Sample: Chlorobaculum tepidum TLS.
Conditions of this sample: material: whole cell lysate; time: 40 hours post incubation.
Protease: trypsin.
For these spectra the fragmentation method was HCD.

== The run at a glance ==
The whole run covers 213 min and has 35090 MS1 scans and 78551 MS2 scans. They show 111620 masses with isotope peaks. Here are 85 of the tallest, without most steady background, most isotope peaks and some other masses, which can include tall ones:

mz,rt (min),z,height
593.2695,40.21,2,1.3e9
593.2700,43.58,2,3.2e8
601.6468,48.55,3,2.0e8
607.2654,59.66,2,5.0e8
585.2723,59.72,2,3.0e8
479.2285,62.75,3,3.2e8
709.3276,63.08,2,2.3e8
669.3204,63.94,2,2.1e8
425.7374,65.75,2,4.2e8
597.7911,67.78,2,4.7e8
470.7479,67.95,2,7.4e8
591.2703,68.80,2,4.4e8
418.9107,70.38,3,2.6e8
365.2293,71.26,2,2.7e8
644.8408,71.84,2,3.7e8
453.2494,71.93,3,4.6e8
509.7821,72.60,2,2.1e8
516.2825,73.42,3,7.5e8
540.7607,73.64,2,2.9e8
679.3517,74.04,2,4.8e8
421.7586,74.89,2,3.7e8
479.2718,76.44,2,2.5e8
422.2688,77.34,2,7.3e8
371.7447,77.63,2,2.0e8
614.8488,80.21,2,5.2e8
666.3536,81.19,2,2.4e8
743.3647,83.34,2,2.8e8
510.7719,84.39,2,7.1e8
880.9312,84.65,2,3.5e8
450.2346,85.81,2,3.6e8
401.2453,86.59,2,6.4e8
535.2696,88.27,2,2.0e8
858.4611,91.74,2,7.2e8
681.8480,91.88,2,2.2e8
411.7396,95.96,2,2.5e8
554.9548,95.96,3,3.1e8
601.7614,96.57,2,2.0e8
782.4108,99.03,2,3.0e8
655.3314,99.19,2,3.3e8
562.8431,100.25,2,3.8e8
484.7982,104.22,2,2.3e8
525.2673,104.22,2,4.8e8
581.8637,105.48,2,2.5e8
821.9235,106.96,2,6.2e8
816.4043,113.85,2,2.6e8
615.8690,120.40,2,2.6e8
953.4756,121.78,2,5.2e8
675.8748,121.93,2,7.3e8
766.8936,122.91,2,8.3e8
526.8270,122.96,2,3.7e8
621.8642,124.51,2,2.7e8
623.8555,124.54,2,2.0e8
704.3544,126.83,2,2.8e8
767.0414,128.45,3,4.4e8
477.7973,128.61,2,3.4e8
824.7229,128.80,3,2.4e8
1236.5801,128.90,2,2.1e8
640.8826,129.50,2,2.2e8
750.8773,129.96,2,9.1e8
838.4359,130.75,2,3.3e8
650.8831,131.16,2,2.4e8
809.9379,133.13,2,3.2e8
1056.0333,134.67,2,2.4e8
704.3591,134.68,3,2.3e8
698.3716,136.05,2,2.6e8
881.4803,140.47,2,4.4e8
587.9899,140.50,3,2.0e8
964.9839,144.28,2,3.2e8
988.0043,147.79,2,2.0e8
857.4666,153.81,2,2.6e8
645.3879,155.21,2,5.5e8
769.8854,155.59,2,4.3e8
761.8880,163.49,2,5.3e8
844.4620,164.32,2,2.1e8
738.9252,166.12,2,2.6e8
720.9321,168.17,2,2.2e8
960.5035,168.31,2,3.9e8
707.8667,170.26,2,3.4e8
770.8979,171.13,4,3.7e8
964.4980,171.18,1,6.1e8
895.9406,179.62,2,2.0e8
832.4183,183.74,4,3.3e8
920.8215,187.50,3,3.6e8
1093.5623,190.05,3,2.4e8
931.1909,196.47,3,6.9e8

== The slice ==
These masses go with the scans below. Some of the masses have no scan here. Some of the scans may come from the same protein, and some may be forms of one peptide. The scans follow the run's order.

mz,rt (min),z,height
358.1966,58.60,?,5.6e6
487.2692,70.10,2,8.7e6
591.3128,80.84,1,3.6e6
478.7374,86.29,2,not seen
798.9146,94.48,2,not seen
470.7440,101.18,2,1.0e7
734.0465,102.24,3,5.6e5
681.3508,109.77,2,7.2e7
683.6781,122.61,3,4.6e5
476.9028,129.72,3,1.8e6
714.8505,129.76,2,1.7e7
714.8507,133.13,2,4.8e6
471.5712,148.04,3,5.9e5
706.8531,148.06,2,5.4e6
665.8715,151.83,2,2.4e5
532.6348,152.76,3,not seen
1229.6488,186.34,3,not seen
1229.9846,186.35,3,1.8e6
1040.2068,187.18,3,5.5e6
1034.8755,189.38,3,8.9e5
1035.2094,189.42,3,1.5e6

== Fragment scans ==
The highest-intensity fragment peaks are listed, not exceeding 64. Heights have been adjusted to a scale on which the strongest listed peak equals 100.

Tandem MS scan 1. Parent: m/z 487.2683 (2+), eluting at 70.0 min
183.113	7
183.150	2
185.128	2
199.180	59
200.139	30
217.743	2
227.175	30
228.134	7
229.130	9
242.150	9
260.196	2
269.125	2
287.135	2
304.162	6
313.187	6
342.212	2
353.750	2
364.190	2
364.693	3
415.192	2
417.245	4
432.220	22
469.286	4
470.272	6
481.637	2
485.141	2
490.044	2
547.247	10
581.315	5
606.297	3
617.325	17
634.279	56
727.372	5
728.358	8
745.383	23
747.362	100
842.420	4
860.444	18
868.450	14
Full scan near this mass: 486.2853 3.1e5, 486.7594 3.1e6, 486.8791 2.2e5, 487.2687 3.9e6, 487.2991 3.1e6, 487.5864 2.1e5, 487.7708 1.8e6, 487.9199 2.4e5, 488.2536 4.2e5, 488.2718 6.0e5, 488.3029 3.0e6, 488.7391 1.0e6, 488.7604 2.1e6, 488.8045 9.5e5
ID: LLLSDQER 0.99
Marked peaks:
ion	m/z
y2 +ER	304.162
y3 +Q	432.220
y4 +D	547.247
y5 +S	634.279
y6 +L	747.362
y7 +L	860.444
b2 +LL	227.175
y2-NH3	287.135
y3-NH3	415.192
a2	199.180

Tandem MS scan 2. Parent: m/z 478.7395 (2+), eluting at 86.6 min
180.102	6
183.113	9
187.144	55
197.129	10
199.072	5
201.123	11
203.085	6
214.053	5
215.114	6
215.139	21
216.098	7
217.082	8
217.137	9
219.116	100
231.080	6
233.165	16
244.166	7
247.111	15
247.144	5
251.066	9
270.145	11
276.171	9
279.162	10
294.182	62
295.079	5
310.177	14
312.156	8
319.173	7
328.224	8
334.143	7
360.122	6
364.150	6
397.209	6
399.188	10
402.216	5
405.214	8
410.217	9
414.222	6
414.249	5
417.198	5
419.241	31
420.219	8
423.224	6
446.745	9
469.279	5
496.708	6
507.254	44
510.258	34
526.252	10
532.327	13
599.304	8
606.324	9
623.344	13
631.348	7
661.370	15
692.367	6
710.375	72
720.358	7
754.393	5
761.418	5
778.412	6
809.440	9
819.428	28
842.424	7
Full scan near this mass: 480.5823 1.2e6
ID: M[Oxidation]VSLSEFK 0.99
Marked peaks:
ion	m/z
y2 +FK	294.182
y3 +E	423.224
y4 +S	510.258
y5 +L	623.344
y6 +S	710.375
y7 +V	809.440
b2 +M[Oxidation]V	247.111
b3 +S	334.143
y2-H2O	276.171
y3-H2O	405.214
y6-H2O	692.367
b2-CH4SO	183.113
b3-CH4SO	270.145
b6-CH4SO	599.304
a2	219.116
prec-CH4SO²⁺	446.745
internal SEF	364.150
internal SLSE	417.198
Another precursor seems to contribute: TLLM[Oxidation]MPHHDNVVSTSGR/4 at m/z 478.49, with b2 215.139, y3 319.173, b3 328.224, y4 420.219, y5 507.254, y6 606.324, y8 819.428

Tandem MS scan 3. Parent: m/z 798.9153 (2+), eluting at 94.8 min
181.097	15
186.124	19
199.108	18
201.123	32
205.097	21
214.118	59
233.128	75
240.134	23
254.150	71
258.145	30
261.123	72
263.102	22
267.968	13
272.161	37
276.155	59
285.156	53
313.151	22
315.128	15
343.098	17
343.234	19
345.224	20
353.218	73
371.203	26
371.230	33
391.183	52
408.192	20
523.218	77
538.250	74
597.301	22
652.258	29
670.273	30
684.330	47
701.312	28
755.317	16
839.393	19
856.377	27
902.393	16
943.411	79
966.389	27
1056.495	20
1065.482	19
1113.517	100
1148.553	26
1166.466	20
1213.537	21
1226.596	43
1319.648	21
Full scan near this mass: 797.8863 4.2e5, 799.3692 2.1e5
ID: GITVIGISGDSPESHK 0.99
Marked peaks:
ion	m/z
y3 +SHK	371.203
y5 +PE	597.301
y6 +S	684.330
y8 +GD	856.377
y9 +S	943.411
y10 +I	1056.495
y11 +G	1113.517
y12 +I	1226.596
b3 +GIT	272.161
b4 +V	371.230
b3-H2O	254.150
b4-H2O	353.218
a4	343.234
internal GIS-H2O	240.134
internal GIS	258.145

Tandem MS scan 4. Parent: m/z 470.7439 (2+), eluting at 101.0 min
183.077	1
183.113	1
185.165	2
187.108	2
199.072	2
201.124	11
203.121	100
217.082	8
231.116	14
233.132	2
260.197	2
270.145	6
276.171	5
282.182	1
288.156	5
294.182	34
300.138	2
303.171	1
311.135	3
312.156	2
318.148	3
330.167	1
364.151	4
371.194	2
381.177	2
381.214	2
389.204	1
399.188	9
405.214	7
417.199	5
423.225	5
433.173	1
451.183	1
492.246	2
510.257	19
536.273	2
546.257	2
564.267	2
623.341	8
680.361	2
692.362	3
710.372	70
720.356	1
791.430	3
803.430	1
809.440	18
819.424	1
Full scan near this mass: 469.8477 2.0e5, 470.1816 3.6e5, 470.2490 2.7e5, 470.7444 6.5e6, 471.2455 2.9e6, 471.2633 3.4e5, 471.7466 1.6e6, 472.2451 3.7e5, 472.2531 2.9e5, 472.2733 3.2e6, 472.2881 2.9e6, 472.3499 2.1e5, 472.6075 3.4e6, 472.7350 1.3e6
Relative to scan 2, this peptide measures about 15.99 Da lighter. Shared peaks include scan 2's y2, y3, y4, y5, y6 and y7. Shifted by that mass: scan 2's b2 to 231.116, b3 to 318.148.
ID: MVSLSEFK 0.99
Marked peaks:
ion	m/z
y2 +FK	294.182
y3 +E	423.225
y4 +S	510.257
y5 +L	623.341
y6 +S	710.372
y7 +V	809.440
b2 +MV	231.116
b3 +S	318.148
y2-H2O	276.171
y3-H2O	405.214
y4-H2O	492.246
y5-H2O²⁺	303.171
y6-H2O	692.362
y7-H2O	791.430
b3-H2O	300.138
a2	203.121
internal SL-H2O	183.113
internal VS	187.108
internal SE-H2O	199.072
internal SL	201.124
internal SE	217.082
internal SLS-H2O	270.145
internal SLS	288.156
internal LSE-H2O	312.156
internal LSE	330.167
internal SEF	364.151
internal SLSE	417.199

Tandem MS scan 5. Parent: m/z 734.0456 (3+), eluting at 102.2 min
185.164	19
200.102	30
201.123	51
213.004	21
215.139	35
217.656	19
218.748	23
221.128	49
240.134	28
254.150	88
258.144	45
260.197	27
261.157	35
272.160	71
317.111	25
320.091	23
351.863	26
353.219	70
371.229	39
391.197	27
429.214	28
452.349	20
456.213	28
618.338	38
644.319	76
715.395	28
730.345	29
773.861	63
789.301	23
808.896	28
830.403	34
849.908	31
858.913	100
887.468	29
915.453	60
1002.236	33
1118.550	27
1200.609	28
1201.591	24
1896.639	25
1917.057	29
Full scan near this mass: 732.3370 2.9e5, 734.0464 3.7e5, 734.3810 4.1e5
Relative to scan 3, this peptide measures about 603.30 Da heavier. Shared peaks include scan 3's b3 and b4. Moved by the same mass: scan 3's y5 to 1200.609 (y10 here).
ID: GITVIGISGDSPESHKQFAEK 0.90
Marked peaks:
ion	m/z
y7	887.468
y10 +PES	1200.609
y11²⁺ +S	644.319
y13²⁺ +GD	730.345
y14²⁺ +S	773.861
y15²⁺ +I	830.403
y16²⁺ +G	858.913
y17²⁺ +I	915.453
b3 +GIT	272.160
b4 +V	371.229
y2-H2O	258.144
y16-H2O²⁺	849.908
b3-H2O	254.150
b4-H2O	353.219
internal TV	201.123
internal IT	215.139

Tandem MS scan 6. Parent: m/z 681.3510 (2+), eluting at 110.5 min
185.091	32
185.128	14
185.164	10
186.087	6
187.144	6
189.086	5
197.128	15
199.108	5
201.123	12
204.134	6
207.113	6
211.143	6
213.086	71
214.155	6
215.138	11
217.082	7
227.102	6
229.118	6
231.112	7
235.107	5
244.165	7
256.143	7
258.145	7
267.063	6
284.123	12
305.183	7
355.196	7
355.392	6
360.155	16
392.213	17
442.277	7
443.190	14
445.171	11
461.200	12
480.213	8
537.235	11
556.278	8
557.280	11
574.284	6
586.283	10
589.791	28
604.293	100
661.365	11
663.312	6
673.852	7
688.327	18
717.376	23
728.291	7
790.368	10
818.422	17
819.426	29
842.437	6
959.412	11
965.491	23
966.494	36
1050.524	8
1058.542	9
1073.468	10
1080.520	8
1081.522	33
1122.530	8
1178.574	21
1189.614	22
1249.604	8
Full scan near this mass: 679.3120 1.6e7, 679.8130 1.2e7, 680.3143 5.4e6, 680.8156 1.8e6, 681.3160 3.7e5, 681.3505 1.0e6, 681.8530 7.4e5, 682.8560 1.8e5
ID: IAPDFTLPDSTGK 0.99
Marked peaks:
ion	m/z
y2 +GK	204.134
y3 +T	305.183
y4 +S	392.213
y6 +PD	604.293
y7 +L	717.376
y8 +T	818.422
y9 +F	965.491
y10 +D	1080.520
b2 +IA	185.128
y6-H2O	586.283
internal APD	284.123
internal PDF	360.155
internal PDFT	461.200
internal PDFTL	574.284

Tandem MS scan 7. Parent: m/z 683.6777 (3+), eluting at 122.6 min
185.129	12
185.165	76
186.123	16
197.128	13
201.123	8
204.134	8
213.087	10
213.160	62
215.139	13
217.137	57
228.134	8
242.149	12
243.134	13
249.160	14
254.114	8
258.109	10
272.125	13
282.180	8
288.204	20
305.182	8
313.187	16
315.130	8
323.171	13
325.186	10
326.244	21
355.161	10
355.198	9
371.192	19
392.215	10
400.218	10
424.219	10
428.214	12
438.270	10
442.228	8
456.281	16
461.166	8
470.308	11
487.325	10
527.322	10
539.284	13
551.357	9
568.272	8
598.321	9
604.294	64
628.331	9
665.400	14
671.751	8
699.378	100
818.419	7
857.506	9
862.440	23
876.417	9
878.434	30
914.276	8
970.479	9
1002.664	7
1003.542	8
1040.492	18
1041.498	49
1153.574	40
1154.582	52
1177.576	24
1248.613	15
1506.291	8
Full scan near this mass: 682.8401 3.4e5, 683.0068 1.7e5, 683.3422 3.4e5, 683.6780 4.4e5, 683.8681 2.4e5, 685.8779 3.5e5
Relative to scan 6, the neutral mass is about 687.32 Da heavier. Shared peaks include that scan's y2, y3, y4, y6 and y8.
ID: MIEEGKIAPDFTLPDSTGK 0.90
Marked peaks:
ion	m/z
y2 +GK	204.134
y3 +T	305.182
y4 +S	392.215
y6 +PD	604.294
y8 +TL	818.419
y11 +PDF	1177.576
y12 +A	1248.613
y2-H2O	186.123
b8-NH3²⁺	428.214
a2	217.137
internal IAP	282.180

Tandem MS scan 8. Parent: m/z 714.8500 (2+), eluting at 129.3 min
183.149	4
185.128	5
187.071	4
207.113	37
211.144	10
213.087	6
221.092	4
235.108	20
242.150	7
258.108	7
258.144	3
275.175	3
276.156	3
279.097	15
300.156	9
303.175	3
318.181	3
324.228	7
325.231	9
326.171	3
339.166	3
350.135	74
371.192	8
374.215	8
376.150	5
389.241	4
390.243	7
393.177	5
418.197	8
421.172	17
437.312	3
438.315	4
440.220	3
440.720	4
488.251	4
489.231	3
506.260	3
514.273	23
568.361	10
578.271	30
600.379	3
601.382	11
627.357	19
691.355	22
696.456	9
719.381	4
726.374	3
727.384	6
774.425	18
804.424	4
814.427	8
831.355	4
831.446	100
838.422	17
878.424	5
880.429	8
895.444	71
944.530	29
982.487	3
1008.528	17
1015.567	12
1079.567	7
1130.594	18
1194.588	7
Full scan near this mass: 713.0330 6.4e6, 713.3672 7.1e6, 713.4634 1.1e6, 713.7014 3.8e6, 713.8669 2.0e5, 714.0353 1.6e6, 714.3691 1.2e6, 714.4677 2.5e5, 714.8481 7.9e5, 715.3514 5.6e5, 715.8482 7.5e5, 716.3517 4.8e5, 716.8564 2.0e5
ID: AYDALGFLGM[Oxidation]AQR 0.99
Marked peaks:
ion	m/z
y2 +QR	303.175
y3 +A	374.215
y5 +GM[Oxidation]	578.271
y6 +L	691.355
y7 +F	838.422
y8 +G	895.444
y9 +L	1008.528
y10 +A	1079.567
y11 +D	1194.588
b2 +AY	235.108
b3 +D	350.135
b4 +A	421.172
y5-CH4SO	514.273
y6-CH4SO	627.357
y7-CH4SO	774.425
y8-CH4SO	831.446
y8-NH3	878.424
y9-CH4SO	944.530
y10-CH4SO	1015.567
y11-CH4SO	1130.594
a2	207.113
a4	393.177
internal AL	185.128
internal DA	187.071
internal ALG	242.150
internal YD	279.097
internal DAL	300.156
internal LGF	318.181

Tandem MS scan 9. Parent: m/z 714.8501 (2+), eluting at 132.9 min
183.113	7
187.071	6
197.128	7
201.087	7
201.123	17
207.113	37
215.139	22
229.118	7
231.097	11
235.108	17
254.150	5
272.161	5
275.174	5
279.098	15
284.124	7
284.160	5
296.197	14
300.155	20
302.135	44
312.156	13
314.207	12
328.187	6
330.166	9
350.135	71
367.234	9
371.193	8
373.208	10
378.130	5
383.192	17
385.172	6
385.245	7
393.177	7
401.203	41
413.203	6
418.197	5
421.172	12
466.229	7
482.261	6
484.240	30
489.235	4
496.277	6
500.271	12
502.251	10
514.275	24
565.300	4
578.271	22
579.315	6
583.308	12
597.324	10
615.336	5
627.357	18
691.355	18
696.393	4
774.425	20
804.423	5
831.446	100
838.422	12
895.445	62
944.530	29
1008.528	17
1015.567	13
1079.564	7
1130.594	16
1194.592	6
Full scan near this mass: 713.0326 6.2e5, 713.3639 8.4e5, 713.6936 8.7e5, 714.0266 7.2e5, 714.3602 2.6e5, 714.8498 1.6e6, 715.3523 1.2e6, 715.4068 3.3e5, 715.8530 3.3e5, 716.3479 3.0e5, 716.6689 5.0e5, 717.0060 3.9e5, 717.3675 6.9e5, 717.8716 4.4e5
The same precursor as scan 8, but 4 min later. Shared peaks include that scan's b4, y5, y6, y7, y8, y9, y10 and y11.
ID: AYDALGFLGM[Oxidation]AQR 0.99
Marked peaks:
ion	m/z
y5	578.271
y6 +L	691.355
y7 +F	838.422
y8 +G	895.445
y9 +L	1008.528
y10 +A	1079.564
y11 +D	1194.592
b2 +AY	235.108
b3 +D	350.135
b4 +A	421.172
y5-CH4SO	514.275
y6-CH4SO	627.357
y7-CH4SO	774.425
y8-CH4SO	831.446
y9-CH4SO	944.530
y10-CH4SO	1015.567
y11-CH4SO	1130.594
a2	207.113
a4	393.177
internal DAL	300.155

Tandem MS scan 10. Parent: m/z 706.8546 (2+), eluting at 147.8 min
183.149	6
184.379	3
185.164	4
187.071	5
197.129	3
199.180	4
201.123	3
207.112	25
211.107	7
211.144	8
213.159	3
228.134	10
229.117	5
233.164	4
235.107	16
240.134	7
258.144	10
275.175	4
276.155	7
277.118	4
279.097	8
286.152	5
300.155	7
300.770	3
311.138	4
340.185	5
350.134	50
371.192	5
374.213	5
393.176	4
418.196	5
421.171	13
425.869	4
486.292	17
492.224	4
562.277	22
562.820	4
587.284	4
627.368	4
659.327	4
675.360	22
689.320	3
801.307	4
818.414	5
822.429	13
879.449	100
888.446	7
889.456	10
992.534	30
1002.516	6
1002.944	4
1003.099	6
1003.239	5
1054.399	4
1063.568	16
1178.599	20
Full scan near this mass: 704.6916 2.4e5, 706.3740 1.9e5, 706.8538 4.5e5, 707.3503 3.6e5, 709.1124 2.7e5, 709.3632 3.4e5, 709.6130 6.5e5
Compared with scan 8, this peptide measures about 15.99 Da lighter. Recurring here: that scan's b2, b3, b4 and y3. Moved by the same mass: that scan's y5 to 562.277, y6 to 675.360, y7 to 822.429, y8 to 879.449, y9 to 992.534.
ID: AYDALGFLGMAQR 0.99
Marked peaks:
ion	m/z
y3 +AQR	374.213
y5 +GM	562.277
y6 +L	675.360
y7 +F	822.429
y8 +G	879.449
y9 +L	992.534
y10 +A	1063.568
y11 +D	1178.599
b2 +AY	235.107
b3 +D	350.134
b4 +A	421.171
y2-NH3	286.152
a2	207.112
a4	393.176
internal DA	187.071
internal YD	279.097
internal DAL	300.155

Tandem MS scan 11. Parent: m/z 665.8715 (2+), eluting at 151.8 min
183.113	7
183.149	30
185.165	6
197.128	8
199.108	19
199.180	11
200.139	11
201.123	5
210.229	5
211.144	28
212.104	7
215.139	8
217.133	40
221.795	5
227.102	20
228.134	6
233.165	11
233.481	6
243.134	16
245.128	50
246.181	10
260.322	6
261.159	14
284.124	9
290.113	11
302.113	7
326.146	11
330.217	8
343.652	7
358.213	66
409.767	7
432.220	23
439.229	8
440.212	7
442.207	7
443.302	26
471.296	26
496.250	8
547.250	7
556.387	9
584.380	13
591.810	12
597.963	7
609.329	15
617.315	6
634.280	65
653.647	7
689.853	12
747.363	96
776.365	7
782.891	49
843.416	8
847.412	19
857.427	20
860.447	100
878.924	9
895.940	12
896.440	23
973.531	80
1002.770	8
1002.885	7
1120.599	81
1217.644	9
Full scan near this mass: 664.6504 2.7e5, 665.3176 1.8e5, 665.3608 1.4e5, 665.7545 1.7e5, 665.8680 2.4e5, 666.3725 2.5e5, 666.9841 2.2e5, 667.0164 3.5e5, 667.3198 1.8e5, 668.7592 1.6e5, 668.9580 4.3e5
Relative to scan 1, this peptide measures about 357.21 Da heavier. Recurring here: that scan's y3, y4, y5, y6 and y7. Shifted by that mass: scan 1's b2 to 584.380 (b5 here).
ID: LPFLLLSDQER 0.99
Marked peaks:
ion	m/z
y3 +QER	432.220
y4 +D	547.250
y5 +S	634.280
y6 +L	747.363
y7 +L	860.447
y8 +L	973.531
y9 +F	1120.599
y10 +P	1217.644
y10²⁺	609.329
b2 +LP	211.144
b3 +F	358.213
b4 +L	471.296
b5 +L	584.380
y7-NH3	843.416
a2	183.149
a3	330.217
a4	443.302
a5	556.387
internal LS-H2O	183.113
internal LS	201.123
internal PF-CO	217.133
internal FL-CO	233.165
internal PF	245.128
internal FL	261.159

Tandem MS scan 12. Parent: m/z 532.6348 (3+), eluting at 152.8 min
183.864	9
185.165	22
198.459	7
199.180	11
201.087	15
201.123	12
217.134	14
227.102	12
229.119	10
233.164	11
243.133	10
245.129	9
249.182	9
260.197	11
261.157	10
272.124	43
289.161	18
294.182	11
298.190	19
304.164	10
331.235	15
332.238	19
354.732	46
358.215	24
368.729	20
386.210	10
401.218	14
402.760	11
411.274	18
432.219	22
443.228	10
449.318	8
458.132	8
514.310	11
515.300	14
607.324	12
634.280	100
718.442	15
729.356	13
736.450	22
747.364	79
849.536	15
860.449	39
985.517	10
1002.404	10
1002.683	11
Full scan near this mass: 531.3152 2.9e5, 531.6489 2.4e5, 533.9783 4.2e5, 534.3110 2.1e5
Against scan 11, this peptide measures about 265.15 Da heavier. The peaks in common include scan 11's y3, y5, y6 and y7. Shifted by that mass: scan 11's b4 to 736.450 (b6 here), b5 to 849.536 (b7 here).
ID: HKLPFLLLSDQER 0.90
Marked peaks:
ion	m/z
y2 +ER	304.164
y3 +Q	432.219
y5 +SD	634.280
y6 +L	747.364
y7 +L	860.449
b6	736.450
b6²⁺	368.729
b7 +L	849.536
y6-H2O	729.356
b6-H2O	718.442
internal LPF	358.215

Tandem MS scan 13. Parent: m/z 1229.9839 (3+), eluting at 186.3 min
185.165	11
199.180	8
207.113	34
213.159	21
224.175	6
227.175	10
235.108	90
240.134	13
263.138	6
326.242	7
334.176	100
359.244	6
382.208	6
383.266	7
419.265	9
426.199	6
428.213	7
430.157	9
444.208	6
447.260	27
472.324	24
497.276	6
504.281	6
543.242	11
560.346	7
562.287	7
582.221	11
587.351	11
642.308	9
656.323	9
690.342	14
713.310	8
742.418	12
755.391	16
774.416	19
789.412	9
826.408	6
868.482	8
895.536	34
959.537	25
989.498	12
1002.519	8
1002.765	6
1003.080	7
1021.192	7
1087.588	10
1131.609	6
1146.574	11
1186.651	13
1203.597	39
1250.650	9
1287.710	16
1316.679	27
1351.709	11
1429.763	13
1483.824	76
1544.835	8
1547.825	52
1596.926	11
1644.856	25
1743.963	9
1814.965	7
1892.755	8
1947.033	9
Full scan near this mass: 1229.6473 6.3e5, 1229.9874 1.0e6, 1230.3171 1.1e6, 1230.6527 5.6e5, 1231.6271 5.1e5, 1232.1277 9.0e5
ID: AYVLIDEQGLVLLSYSDFLPVTYQPM[Oxidation]KDLLAR as its M+1 isotope 0.90
Marked peaks:
ion	m/z
y3 +LAR	359.244
y4 +L	472.324
y5 +D	587.351
y8 +PM[Oxidation]K	959.537
y9 +Q	1087.588
y10 +Y	1250.650
y11 +T	1351.709
y13 +PV	1547.825
y13²⁺	774.416
b2 +AY	235.108
b3 +V	334.176
b4 +L	447.260
b5 +I	560.346
b9	989.498
y8-CH4SO	895.536
y10-CH4SO	1186.651
y11-CH4SO	1287.710
y13-CH4SO	1483.824
y13-CH4SO²⁺	742.418
a2	207.113
a4	419.265
internal VL-CO	185.165
internal LI-CO	199.180
internal VL	213.159
internal LI	227.175
internal YV	263.138
internal VLI	326.242
internal GLVL	383.266
internal EQGL	428.213
internal DEQG	430.157

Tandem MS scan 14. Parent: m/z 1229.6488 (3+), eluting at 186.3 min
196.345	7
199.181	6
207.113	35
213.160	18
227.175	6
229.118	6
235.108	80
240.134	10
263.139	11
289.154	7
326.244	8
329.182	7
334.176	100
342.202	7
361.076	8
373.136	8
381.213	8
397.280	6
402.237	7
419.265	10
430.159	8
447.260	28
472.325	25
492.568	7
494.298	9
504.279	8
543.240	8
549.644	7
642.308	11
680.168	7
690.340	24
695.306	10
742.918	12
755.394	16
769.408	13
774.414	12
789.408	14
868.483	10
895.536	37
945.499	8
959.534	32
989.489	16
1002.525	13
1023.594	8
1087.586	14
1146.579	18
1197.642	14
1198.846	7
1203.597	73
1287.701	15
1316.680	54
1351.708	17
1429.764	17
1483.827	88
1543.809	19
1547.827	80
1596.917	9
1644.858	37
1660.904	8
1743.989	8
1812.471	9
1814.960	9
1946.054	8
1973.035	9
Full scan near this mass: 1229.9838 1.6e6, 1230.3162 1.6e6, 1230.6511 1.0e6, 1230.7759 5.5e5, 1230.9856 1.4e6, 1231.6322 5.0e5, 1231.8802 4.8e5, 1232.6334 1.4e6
ID: AYVLIDEQGLVLLSYSDFLPVTYQPM[Oxidation]KDLLAR 0.90
Marked peaks:
ion	m/z
y4	472.325
y8	959.534
y9 +Q	1087.586
y11 +TY	1351.708
y13 +PV	1547.827
y13²⁺	774.414
y14 +L	1660.904
b2 +AY	235.108
b3 +V	334.176
b4 +L	447.260
b9	989.489
y8-CH4SO	895.536
y9-CH4SO	1023.594
y11-CH4SO	1287.701
y13-CH4SO	1483.827
y14-CH4SO	1596.917
y15-CH4SO	1743.989
a2	207.113
a4	419.265
internal VLI	326.244
internal LID	342.202
internal DEQ	373.136
internal DEQG	430.159

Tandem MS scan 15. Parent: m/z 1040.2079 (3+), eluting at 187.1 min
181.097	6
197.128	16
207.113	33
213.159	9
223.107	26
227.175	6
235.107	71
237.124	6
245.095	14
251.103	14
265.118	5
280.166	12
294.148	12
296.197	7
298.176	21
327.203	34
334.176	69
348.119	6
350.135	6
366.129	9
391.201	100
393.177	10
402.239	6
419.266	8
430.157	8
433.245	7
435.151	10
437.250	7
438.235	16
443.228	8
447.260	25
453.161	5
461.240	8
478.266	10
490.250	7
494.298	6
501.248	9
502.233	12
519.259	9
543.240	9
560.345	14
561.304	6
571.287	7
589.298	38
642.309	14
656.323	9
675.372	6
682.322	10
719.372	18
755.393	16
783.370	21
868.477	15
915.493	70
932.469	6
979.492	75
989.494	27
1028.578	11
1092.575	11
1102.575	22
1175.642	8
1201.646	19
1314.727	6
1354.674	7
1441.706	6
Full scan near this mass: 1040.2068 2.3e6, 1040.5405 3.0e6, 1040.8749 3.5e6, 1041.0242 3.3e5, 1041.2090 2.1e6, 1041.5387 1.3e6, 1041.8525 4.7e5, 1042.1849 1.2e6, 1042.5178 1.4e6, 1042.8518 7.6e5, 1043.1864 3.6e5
Compared with scan 14, this peptide measures about 568.32 Da lighter. Recurring here: scan 14's b2, b3, b4 and b9. Shifted by that mass, divided by the ion's charge: scan 14's y9 to 519.259 (y4 here), y11 to 783.370 (y6 here), y13 to 979.492 (y8 here), y13²⁺ to 490.250 (y8²⁺ here), y14 to 1092.575 (y9 here).
ID: AYVLIDEQGLVLLSYSDFLPVTYQPM[Oxidation]K 0.99
Marked peaks:
ion	m/z
y2 +M[Oxidation]K	294.148
y3 +P	391.201
y4 +Q	519.259
y5 +Y	682.322
y6 +T	783.370
y8 +PV	979.492
y8²⁺	490.250
y9 +L	1092.575
y11 +DF	1354.674
y12 +S	1441.706
b2 +AY	235.107
b3 +V	334.176
b4 +L	447.260
b5 +I	560.345
b6 +D	675.372
b8 +EQ	932.469
b9 +G	989.494
b10 +L	1102.575
b11 +V	1201.646
b12 +L	1314.727
y3-CH4SO	327.203
y4-H2O	501.248
y4-NH3	502.233
y6-CH4SO	719.372
y8-CH4SO	915.493
y9-CH4SO	1028.578
y10-CH4SO	1175.642
a2	207.113
a4	419.266
internal PV	197.128
internal VL	213.159
internal SY-CO	223.107
internal LI	227.175
internal TY-CO	237.124
internal PM[Oxidation]	245.095
internal SY	251.103
internal TY	265.118
internal PVT-H2O	280.166
internal PVT	298.176
internal YSD-H2O	348.119
internal SDF	350.135
internal YSD	366.129
internal TYQ	393.177
internal DEQG	430.157
internal SYSD	453.161
internal PVTY	461.240
internal PVTYQ	589.298

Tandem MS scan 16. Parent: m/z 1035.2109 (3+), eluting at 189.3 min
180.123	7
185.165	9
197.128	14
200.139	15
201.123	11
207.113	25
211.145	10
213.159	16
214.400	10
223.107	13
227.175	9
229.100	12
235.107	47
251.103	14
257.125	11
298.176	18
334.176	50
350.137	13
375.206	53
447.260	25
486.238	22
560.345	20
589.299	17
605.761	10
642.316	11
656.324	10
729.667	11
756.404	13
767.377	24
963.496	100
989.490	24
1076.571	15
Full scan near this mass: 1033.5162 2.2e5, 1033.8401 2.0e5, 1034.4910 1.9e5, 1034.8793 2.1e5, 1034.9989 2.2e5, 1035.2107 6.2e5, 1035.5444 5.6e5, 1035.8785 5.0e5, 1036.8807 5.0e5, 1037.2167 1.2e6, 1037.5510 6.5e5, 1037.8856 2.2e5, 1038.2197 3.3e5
ID: AYVLIDEQGLVLLSYSDFLPVTYQPMK as its M+1 isotope 0.90
Marked peaks:
ion	m/z
y3 +PMK	375.206
y6 +TYQ	767.377
y8 +PV	963.496
y9 +L	1076.571
b2 +AY	235.107
b3 +V	334.176
b4 +L	447.260
b5 +I	560.345
b9	989.490
y4-NH3	486.238
a2	207.113
internal VL-CO	185.165
internal PV	197.128
internal LS	201.123
internal LP	211.145
internal VL	213.159
internal SY-CO	223.107
internal LI	227.175
internal PM	229.100
internal SY	251.103
internal PVT	298.176
internal SDF	350.137
internal PVTYQ	589.299

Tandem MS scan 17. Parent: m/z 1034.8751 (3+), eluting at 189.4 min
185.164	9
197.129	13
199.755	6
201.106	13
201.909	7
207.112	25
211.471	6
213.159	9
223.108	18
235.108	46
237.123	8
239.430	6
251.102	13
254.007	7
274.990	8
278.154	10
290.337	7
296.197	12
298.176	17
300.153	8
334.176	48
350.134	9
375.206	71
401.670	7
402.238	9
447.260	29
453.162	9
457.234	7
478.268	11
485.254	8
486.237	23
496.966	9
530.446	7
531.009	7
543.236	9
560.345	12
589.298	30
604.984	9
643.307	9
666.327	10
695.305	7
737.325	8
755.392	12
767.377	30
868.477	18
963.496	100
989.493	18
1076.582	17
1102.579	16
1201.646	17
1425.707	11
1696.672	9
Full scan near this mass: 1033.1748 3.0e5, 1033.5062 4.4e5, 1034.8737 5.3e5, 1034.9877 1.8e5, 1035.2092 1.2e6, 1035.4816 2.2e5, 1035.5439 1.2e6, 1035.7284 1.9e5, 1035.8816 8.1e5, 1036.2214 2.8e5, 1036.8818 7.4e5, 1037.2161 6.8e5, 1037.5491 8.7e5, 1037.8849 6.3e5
Against scan 15, the neutral mass is about 16.00 Da lighter. The peaks in common include scan 15's b2, b3, b4, b5, b9, b10 and b11. Shifted by that mass: that scan's y2 to 278.154, y3 to 375.206, y5 to 666.327, y6 to 767.377, y8 to 963.496.
ID: AYVLIDEQGLVLLSYSDFLPVTYQPMK 0.99
Marked peaks:
ion	m/z
y2 +MK	278.154
y3 +P	375.206
y5 +YQ	666.327
y6 +T	767.377
y8 +PV	963.496
y9 +L	1076.582
y12 +SDF	1425.707
b2 +AY	235.108
b3 +V	334.176
b4 +L	447.260
b5 +I	560.345
b9	989.493
b10 +L	1102.579
b11 +V	1201.646
y4-H2O	485.254
y4-NH3	486.237
a2	207.112
internal VL-CO	185.164
internal PV	197.129
internal VL	213.159
internal SY-CO	223.108
internal SY	251.102
internal PVT	298.176
internal SDF	350.134
internal SYSD	453.162
internal PVTYQ	589.298

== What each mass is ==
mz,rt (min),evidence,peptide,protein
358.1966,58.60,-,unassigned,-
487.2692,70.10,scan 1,LLLSDQER,bcp-2
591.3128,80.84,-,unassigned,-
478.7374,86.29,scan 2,M[Oxidation]VSLSEFK,bcp-2
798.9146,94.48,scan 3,GITVIGISGDSPESHK,bcp-2
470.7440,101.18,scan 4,MVSLSEFK,bcp-2
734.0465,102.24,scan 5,GITVIGISGDSPESHKQFAEK,bcp-2
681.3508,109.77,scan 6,IAPDFTLPDSTGK,bcp-2
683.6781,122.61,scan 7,MIEEGKIAPDFTLPDSTGK,bcp-2
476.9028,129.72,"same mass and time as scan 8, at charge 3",AYDALGFLGM[Oxidation]AQR,bcp-2
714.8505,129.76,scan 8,AYDALGFLGM[Oxidation]AQR,bcp-2
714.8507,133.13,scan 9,AYDALGFLGM[Oxidation]AQR,bcp-2
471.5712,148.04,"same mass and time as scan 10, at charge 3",AYDALGFLGMAQR,bcp-2
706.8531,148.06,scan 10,AYDALGFLGMAQR,bcp-2
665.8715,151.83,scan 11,LPFLLLSDQER,bcp-2
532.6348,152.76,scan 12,HKLPFLLLSDQER,bcp-2
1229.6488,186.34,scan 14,AYVLIDEQGLVLLSYSDFLPVTYQPM[Oxidation]KDLLAR,bcp-2
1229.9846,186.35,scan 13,AYVLIDEQGLVLLSYSDFLPVTYQPM[Oxidation]KDLLAR as its M+1 isotope,bcp-2
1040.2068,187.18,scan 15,AYVLIDEQGLVLLSYSDFLPVTYQPM[Oxidation]K,bcp-2
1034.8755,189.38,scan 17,AYVLIDEQGLVLLSYSDFLPVTYQPMK,bcp-2
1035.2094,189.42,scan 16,AYVLIDEQGLVLLSYSDFLPVTYQPMK as its M+1 isotope,bcp-2

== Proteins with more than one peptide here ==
- Scans 1, 2, 3, 4, 5, 6, 7, 8, 9, 10, 11, 12, 13, 14, 15, 16 and 17: 11 peptides of thioredoxin-dependent peroxiredoxin (bcp-2, Q8KAZ7). These scans cover residues 1-27, 62-95 and 100-144 of its 148 residues.